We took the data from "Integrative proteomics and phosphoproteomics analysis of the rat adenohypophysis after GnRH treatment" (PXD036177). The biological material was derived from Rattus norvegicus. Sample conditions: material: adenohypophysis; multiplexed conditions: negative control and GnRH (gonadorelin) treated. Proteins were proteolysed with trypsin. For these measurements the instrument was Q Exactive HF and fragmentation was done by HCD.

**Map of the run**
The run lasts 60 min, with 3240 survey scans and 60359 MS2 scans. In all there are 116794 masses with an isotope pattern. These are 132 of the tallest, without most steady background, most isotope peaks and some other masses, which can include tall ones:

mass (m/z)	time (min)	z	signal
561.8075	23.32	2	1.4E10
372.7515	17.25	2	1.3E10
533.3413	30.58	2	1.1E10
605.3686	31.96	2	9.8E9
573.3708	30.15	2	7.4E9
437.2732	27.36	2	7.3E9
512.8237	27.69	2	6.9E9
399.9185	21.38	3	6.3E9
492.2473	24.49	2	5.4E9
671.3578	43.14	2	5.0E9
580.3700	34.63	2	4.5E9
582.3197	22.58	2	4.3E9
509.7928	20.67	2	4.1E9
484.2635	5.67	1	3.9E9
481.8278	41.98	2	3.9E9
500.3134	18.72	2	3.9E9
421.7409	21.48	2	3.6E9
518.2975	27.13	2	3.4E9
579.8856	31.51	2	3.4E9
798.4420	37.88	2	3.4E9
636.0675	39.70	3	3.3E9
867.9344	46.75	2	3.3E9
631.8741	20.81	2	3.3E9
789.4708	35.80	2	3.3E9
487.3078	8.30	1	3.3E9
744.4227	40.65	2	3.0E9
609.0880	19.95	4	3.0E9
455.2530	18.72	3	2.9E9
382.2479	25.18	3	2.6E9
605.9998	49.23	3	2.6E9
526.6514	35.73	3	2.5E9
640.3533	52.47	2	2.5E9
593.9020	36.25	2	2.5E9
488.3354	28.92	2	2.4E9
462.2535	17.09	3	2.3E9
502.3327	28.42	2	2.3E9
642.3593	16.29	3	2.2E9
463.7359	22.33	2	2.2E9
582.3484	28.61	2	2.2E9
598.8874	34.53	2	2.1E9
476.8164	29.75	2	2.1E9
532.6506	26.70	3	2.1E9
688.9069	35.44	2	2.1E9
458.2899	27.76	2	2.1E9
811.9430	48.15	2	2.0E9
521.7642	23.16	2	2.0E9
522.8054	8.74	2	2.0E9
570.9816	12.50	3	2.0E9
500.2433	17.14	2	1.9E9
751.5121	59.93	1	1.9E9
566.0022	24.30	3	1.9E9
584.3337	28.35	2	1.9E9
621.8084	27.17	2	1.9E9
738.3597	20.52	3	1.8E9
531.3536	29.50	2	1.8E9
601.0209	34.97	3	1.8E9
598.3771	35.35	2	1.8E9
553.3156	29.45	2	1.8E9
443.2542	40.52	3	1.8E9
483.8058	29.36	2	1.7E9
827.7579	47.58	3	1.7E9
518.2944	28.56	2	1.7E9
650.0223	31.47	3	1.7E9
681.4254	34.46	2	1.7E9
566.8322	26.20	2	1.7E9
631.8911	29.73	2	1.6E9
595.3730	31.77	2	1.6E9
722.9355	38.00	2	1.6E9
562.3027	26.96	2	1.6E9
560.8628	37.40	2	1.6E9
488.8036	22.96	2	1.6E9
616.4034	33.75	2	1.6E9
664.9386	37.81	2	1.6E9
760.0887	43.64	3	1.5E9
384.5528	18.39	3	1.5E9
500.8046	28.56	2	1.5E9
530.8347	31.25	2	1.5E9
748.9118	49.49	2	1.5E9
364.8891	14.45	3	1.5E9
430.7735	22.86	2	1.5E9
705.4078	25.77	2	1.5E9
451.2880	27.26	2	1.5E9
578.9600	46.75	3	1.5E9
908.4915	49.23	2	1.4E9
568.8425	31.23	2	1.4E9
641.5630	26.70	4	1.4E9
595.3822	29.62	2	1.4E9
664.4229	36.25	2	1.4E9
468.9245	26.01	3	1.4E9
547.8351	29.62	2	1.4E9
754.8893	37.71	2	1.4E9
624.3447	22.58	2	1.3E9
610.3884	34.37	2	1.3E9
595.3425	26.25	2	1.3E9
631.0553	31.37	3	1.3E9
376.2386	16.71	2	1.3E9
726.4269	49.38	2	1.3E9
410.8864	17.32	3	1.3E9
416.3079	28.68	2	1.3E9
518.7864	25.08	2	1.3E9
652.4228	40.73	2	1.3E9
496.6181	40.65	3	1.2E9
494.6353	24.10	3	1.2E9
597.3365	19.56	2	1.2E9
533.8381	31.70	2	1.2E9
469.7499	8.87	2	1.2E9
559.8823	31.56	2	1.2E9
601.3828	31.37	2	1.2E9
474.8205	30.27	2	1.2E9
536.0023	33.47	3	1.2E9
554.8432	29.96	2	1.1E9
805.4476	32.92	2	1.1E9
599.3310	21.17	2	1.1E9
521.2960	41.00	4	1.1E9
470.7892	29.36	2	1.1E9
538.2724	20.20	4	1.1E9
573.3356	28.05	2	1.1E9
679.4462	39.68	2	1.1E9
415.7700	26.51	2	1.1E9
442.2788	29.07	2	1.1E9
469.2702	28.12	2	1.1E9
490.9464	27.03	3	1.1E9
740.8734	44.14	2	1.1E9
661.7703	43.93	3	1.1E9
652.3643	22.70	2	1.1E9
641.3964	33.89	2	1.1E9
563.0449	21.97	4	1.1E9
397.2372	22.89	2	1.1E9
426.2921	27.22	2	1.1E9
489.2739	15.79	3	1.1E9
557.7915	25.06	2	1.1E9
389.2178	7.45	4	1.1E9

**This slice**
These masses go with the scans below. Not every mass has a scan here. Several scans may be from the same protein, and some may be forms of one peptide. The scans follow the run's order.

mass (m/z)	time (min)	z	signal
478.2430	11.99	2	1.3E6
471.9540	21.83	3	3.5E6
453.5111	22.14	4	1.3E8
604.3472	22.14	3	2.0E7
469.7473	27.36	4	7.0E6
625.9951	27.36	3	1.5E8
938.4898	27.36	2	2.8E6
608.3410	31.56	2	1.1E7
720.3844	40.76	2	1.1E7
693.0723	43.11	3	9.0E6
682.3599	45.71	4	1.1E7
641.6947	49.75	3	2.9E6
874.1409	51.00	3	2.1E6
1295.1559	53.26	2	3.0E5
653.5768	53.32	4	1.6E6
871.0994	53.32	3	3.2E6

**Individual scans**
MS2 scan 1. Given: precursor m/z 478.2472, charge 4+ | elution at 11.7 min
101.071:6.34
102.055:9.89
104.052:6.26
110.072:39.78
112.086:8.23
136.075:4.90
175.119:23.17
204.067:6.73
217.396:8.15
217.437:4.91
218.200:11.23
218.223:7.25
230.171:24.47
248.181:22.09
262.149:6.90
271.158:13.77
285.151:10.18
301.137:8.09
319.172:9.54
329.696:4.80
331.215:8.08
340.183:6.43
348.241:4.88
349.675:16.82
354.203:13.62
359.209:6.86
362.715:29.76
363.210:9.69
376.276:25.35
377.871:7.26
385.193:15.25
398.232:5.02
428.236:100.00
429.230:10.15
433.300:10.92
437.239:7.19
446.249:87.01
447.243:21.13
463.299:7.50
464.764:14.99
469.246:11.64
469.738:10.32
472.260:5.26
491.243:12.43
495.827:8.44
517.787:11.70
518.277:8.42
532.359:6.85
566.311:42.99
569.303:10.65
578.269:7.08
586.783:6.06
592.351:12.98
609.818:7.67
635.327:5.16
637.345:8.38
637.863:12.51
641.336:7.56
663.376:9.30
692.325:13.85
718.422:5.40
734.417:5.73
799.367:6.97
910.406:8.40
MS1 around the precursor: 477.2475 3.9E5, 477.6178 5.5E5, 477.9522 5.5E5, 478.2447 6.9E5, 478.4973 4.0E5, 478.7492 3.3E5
Candidates, best first:
1. [TMT6plex]-TC[Carbamidomethyl]SNSPC[Carbamidomethyl]RPSTGK[TMT6plex], highly likely
Peak assignments: y1 at 376.276; y2 at 433.300; y5 at 718.422; y7 2+ at 517.787; y8 2+ at 566.311; y8 3+ at 377.871; y9 2+ at 609.818; b1 at 331.215; b2 at 491.243; b3 at 578.269; b4 at 692.325; R-NH3 immonium at 112.086; cleaved tag at 230.171

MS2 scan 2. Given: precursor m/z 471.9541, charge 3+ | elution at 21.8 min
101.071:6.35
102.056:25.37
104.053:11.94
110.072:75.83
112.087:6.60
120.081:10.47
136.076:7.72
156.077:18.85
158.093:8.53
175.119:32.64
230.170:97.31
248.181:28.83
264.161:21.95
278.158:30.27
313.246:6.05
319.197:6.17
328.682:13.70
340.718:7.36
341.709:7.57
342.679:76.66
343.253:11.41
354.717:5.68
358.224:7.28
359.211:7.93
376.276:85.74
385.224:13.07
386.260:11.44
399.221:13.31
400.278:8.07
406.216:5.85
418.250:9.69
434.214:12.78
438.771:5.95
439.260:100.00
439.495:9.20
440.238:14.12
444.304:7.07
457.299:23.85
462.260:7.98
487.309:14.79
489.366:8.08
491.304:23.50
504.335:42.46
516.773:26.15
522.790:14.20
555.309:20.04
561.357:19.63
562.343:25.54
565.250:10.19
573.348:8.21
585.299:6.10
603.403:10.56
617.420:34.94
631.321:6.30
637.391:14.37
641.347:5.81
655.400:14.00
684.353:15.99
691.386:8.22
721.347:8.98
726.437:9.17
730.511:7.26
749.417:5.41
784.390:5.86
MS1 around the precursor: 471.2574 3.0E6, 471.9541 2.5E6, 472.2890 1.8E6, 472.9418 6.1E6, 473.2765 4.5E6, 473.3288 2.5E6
Candidates, best first:
1. [TMT6plex]-STHEILQK[TMT6plex], almost certain
Peak assignments: y1 at 376.276; y2 at 504.335; y3 at 617.420; b2 at 418.250; b3 at 555.309; b3 2+ at 278.158; b4 at 684.353; b4 2+ at 342.679; b5 2+ at 399.221; y2-NH3 at 487.309; Q immonium at 101.071; E immonium at 102.056; H immonium at 110.072; cleaved tag at 230.170

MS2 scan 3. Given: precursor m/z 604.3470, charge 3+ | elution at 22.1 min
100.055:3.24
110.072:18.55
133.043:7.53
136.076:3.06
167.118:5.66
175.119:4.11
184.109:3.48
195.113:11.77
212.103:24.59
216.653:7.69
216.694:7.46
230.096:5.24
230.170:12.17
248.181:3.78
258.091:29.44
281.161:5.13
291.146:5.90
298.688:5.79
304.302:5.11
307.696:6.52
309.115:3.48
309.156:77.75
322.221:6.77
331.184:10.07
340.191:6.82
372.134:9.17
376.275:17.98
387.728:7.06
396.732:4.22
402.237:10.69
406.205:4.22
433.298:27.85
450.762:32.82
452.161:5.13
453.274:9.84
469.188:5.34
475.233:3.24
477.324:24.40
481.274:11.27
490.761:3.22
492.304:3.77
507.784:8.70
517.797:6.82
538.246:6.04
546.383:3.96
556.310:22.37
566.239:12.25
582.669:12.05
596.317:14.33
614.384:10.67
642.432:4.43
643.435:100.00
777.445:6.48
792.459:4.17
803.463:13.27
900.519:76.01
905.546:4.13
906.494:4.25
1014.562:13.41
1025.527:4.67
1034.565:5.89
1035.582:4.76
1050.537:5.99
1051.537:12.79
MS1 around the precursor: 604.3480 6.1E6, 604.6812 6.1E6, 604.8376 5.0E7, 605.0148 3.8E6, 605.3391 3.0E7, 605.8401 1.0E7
Candidates, best first:
1. [TMT6plex]-NHPTLIEYHTK[TMT6plex], almost certain
Peak assignments: y1 at 376.275; y2 at 477.324; y3 at 614.384; y3 2+ at 307.696; y4 at 777.445; y5 at 906.494; b2 at 481.274; b4 2+ at 340.191; b5 at 792.459; b5 2+ at 396.732; b6 at 905.546; b6 2+ at 453.274; b7 2+ at 517.797; y3-H2O 2+ at 298.688; b4-H2O 2+ at 331.184; b5-H2O 2+ at 387.728; H immonium at 110.072; Y immonium at 136.076; cleaved tag at 230.170

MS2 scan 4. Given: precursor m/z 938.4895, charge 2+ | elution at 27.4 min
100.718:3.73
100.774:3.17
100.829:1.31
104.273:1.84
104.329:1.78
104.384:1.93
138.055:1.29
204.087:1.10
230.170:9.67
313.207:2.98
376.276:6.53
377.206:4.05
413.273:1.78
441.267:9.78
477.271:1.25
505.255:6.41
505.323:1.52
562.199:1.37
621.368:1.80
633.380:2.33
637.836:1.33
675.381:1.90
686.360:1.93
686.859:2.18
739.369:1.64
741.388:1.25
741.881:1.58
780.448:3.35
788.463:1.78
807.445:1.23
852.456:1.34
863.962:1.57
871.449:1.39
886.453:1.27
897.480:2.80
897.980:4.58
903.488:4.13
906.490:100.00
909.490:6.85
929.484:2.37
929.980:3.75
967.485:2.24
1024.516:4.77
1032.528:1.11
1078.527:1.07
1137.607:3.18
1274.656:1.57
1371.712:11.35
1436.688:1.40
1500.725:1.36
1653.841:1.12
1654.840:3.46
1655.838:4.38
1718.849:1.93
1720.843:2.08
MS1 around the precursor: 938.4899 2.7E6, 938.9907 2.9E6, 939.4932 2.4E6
Candidates, best first:
1. [TMT6plex]-M[Oxidation]QPHLDEFQEK[TMT6plex], almost certain
Peak assignments: y1 at 376.276; y2 at 505.323; y3 at 633.380; y4 at 780.448; y5 at 909.490; y6 at 1024.516; y7 at 1137.607; y8 at 1274.656; y8 2+ at 637.836; y9 at 1371.712; y9 2+ at 686.360; b1 at 377.206; b2 at 505.255; b4 at 739.369; b5 at 852.456; b6 at 967.485; b10 at 1500.725; y10-H2O 2+ at 741.388; y10-NH3 2+ at 741.881; b2-CH4SO at 441.267; b4-CH4SO at 675.381; b5-CH4SO at 788.463; b6-CH4SO at 903.488; b7-CH4SO at 1032.528; b7-H2O at 1078.527; a2 at 477.271; precursor-CH4SO 2+ at 906.490; precursor-H2O 2+ at 929.484; precursor-NH3 2+ at 929.980; cleaved tag at 230.170; y9 2+ isotope at 686.859

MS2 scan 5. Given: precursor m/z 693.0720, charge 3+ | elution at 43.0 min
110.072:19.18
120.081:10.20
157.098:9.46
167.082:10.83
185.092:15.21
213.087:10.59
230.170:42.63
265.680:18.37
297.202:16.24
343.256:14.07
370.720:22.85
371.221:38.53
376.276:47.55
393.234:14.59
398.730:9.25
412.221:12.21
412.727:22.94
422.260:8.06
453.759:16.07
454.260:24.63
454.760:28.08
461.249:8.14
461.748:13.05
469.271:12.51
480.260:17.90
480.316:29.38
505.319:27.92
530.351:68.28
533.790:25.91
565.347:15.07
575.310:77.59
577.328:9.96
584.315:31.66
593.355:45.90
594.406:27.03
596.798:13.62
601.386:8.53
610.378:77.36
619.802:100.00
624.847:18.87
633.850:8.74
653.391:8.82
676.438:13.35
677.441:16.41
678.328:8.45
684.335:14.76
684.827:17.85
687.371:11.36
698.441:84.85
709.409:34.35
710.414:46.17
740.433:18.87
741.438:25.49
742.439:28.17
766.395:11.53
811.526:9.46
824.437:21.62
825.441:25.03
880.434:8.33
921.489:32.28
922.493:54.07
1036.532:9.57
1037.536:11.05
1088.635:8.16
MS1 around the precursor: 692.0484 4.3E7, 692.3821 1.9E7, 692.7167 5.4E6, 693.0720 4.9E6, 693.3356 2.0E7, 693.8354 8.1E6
Candidates, best first:
1. [TMT6plex]-LDQTHLETVIPAPGK[TMT6plex], almost certain
Peak assignments: y1 at 376.276; y3 at 530.351; y3 2+ at 265.680; y4 at 601.386; y5 at 698.441; y6 at 811.526; b1 at 343.256; b5 2+ at 412.727; b6 2+ at 469.271; b7 2+ at 533.790; b8 2+ at 584.315; b9 2+ at 633.850; b8-H2O 2+ at 575.310; b9-H2O 2+ at 624.847; int. QTHL at 480.260; H immonium at 110.072; cleaved tag at 230.170

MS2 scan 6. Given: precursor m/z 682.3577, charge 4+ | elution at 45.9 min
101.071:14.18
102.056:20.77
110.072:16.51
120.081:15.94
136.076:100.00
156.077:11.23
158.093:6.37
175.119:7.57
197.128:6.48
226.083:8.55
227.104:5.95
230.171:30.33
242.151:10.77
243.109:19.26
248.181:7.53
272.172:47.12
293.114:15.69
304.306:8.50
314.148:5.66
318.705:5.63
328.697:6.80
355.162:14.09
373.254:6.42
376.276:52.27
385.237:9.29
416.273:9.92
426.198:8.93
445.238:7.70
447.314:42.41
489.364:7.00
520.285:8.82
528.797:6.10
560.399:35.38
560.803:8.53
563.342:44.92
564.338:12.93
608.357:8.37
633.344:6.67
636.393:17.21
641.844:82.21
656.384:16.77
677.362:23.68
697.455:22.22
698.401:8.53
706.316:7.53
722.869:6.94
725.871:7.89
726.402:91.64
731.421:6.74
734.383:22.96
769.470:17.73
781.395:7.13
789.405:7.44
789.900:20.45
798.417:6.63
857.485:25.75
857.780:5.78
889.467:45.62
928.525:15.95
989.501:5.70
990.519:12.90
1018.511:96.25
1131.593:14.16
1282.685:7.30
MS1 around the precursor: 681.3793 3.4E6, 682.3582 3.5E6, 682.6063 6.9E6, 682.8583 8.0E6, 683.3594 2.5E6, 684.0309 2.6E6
Candidates, best first:
1. [TMT6plex]-SVFYYEIQNAPEQAC[Carbamidomethyl]HLAK[TMT6plex], almost certain
Peak assignments: y1 at 376.276; y2 at 447.314; y3 at 560.399; y4 at 697.455; y5 at 857.485; y6 at 928.525; y7 2+ at 528.797; y9 at 1282.685; y9 2+ at 641.844; y10 2+ at 677.362; y11 2+ at 734.383; y12 2+ at 798.417; b2 at 416.273; b3 at 563.342; b4 at 726.402; b5 at 889.467; b6 at 1018.511; b7 at 1131.593; y7-NH3 2+ at 520.285; y11-NH3 2+ at 725.871; y12-H2O 2+ at 789.405; y12-NH3 2+ at 789.900; a6 at 990.519; int. PE at 227.104; int. IQ at 242.151; int. QN at 243.109; int. YE at 293.114; int. QNA at 314.148; int. PEQ at 355.162; int. APEQ at 426.198; Q immonium at 101.071; E immonium at 102.056; H immonium at 110.072; F immonium at 120.081; Y immonium at 136.076; cleaved tag at 230.171

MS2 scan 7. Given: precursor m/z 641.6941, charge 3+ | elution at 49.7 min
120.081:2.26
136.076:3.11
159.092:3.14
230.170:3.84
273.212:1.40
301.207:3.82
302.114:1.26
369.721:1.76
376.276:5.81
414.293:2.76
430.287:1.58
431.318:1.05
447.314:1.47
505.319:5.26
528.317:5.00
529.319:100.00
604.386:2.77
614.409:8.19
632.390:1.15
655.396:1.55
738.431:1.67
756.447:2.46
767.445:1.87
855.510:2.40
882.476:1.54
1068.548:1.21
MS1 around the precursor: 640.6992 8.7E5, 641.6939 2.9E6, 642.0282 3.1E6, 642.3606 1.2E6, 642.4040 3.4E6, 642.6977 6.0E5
Candidates, best first:
1. [TMT6plex]-ISPQTVWDYVEK[TMT6plex], almost certain
Peak assignments: y1 at 376.276; y2 at 505.319; y3 at 604.386; y4 at 767.445; y5 at 882.476; y6 at 1068.548; b2 at 430.287; b4 at 655.396; b5 at 756.447; b6 at 855.510; b5-H2O at 738.431; Y immonium at 136.076; W immonium at 159.092; cleaved tag at 230.170

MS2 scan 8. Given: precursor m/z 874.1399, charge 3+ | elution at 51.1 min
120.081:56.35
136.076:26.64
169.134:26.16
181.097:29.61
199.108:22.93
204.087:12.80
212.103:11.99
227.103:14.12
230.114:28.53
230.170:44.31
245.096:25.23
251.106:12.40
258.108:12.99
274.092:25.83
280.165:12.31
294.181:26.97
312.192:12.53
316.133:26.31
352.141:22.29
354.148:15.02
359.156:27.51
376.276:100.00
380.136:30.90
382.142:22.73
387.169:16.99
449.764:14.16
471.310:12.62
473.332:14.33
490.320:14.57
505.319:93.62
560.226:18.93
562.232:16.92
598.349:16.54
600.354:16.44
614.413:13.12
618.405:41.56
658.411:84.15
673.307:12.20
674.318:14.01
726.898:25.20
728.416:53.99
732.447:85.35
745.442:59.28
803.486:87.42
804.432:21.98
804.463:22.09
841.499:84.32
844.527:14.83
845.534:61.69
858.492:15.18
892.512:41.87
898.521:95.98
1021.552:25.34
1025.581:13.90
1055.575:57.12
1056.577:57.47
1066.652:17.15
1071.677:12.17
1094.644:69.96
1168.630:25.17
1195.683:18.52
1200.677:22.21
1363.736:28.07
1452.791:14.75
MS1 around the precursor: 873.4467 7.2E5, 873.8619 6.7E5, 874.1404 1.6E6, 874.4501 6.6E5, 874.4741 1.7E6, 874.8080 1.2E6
Candidates, best first:
1. [TMT6plex]-LQEQLGPVTQEFW[Dioxidation]ANLEK[TMT6plex], highly likely
Peak assignments: y1 at 376.276; y2 at 505.319; y3 at 618.405; y4 at 732.447; y5 at 803.486; y6 at 1021.552; y7 at 1168.630; b2 at 471.310; b3 at 600.354; b4 at 728.416; b5 at 841.499; b6 at 898.521; b8 at 1094.644; b9 at 1195.683; b11 at 1452.791; a8 at 1066.652; int. TQ-H2O at 212.103; int. TQ at 230.114; int. QE at 258.108; int. TQE at 359.156; F immonium at 120.081; cleaved tag at 230.170

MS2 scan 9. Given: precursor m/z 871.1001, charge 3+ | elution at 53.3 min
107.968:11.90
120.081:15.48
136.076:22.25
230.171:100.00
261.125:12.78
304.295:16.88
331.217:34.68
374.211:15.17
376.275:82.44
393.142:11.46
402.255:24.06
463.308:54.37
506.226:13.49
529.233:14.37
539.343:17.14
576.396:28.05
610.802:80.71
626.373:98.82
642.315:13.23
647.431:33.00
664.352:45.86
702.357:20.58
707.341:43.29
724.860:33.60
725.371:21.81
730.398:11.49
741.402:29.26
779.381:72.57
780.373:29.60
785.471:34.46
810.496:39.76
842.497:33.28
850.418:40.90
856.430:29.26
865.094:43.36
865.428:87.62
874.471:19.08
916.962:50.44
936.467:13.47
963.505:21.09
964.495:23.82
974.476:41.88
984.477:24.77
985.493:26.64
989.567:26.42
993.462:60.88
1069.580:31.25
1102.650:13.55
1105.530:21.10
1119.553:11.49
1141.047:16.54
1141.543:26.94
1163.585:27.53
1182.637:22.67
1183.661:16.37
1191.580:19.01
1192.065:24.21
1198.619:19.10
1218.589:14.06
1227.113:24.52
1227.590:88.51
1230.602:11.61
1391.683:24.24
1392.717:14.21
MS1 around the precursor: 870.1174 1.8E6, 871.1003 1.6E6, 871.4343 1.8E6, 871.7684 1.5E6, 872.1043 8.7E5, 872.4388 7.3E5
Candidates, best first: unknown

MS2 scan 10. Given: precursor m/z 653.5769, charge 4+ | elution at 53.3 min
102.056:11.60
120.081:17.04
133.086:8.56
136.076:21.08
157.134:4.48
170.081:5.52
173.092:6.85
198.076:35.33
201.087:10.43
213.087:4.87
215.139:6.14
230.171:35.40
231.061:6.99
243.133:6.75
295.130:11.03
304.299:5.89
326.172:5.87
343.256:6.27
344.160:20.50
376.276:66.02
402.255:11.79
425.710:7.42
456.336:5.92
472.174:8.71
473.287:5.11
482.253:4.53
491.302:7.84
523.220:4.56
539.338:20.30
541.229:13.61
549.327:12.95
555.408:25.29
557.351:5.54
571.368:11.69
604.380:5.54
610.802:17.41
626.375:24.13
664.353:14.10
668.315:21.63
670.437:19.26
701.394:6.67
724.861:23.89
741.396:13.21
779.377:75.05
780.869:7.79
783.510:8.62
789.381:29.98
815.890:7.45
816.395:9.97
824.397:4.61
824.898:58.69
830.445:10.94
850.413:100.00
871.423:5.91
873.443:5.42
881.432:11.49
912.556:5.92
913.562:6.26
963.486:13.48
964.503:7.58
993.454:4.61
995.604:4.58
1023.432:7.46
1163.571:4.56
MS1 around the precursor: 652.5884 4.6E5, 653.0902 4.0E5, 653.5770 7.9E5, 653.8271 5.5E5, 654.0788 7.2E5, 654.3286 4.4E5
Candidates, best first:
1. [TMT6plex]-TAFDDAIAELDTLNEDSYK[TMT6plex] with a sodium ion in place of a proton (+21.982 Da); the site is not settled, highly likely
Peak assignments: y1 at 376.276; y2 at 539.338; y3 at 626.375; y4 at 741.396; y9 2+ at 668.315; y10 2+ at 724.861; y11 2+ at 789.381; y12 2+ at 824.898; y13 2+ at 881.432; b2 at 402.255; b3 at 549.327; b4 at 664.353; b5 at 779.377; b6 at 850.413; b7 at 963.486; b9 at 1163.571; y11-NH3 2+ at 780.869; y12-H2O 2+ at 815.890; y12-NH3 2+ at 816.395; int. AE-CO at 173.092; int. AE at 201.087; int. TL at 215.139; int. DD at 231.061; int. EL at 243.133; E immonium at 102.056; F immonium at 120.081; Y immonium at 136.076; cleaved tag at 230.171

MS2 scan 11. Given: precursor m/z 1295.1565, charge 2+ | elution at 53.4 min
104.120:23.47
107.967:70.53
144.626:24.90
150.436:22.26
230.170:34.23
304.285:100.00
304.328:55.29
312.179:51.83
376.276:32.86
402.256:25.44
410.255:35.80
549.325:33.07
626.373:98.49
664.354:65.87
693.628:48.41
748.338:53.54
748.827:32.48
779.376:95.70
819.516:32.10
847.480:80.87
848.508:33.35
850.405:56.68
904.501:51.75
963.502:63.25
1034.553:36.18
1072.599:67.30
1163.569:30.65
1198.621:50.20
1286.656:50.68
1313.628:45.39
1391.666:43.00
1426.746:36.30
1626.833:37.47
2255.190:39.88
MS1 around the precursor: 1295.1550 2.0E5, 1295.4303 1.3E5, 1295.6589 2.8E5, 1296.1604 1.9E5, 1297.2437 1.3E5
Relative to scan 10, the neutral mass is about 21.98 Da lighter. Recurring here: that scan's b3, b4, b5, b6, b7, b9, y1 and y3.
Candidates, best first:
1. [TMT6plex]-TAFDDAIAELDTLNEDSYK[TMT6plex], almost certain
Peak assignments: y1 at 376.276; y3 at 626.373; y8 at 1198.621; y9 at 1313.628; y10 at 1426.746; y12 at 1626.833; b2 at 402.256; b3 at 549.325; b4 at 664.354; b5 at 779.376; b6 at 850.405; b7 at 963.502; b8 at 1034.553; b9 at 1163.569; b11 at 1391.666; precursor-NH3 2+ at 1286.656; cleaved tag at 230.170

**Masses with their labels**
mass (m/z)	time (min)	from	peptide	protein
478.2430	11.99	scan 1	[TMT6plex]-TC[Carbamidomethyl]SNSPC[Carbamidomethyl]RPSTGK[TMT6plex]	Phf3
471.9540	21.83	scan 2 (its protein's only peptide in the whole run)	[TMT6plex]-STHEILQK[TMT6plex]	Phkb (rests on one peptide)
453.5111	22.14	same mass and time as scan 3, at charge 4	[TMT6plex]-NHPTLIEYHTK[TMT6plex]	Apoa1
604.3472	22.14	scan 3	[TMT6plex]-NHPTLIEYHTK[TMT6plex]	Apoa1
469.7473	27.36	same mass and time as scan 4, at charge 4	[TMT6plex]-M[Oxidation]QPHLDEFQEK[TMT6plex]	Apoa1
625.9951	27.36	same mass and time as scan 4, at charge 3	[TMT6plex]-M[Oxidation]QPHLDEFQEK[TMT6plex]	Apoa1
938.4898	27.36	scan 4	[TMT6plex]-M[Oxidation]QPHLDEFQEK[TMT6plex]	Apoa1
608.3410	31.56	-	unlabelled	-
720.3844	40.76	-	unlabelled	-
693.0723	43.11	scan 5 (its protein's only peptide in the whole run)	[TMT6plex]-LDQTHLETVIPAPGK[TMT6plex]	Kin (rests on one peptide)
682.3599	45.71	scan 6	[TMT6plex]-SVFYYEIQNAPEQAC[Carbamidomethyl]HLAK[TMT6plex]	Ywhag
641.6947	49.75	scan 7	[TMT6plex]-ISPQTVWDYVEK[TMT6plex]	Phf3
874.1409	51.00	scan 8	[TMT6plex]-LQEQLGPVTQEFW[Dioxidation]ANLEK[TMT6plex]	Apoa1
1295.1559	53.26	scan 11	[TMT6plex]-TAFDDAIAELDTLNEDSYK[TMT6plex]	Ywhag
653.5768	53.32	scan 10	[TMT6plex]-TAFDDAIAELDTLNEDSYK[TMT6plex] with a sodium ion in place of a proton (+21.982 Da) (unlocalised)	Ywhag
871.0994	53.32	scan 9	unlabelled	-

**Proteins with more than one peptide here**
- Scans 1 and 7: 2 peptides of PHD finger protein 3 (Phf3, D3ZKI5). These scans cover residues 1233-1244 and 1594-1606 of its 2020 residues.
- Scans 3, 4 and 8: 3 peptides of Apolipoprotein A-I (Apoa1, P04639). These scans cover residues 83-100, 120-130 and 202-212 of its 259 residues.
- Scans 6, 10 and 11: 2 peptides of 14-3-3 protein gamma (Ywhag, P61983). These scans cover residues 180-217 of its 247 residues.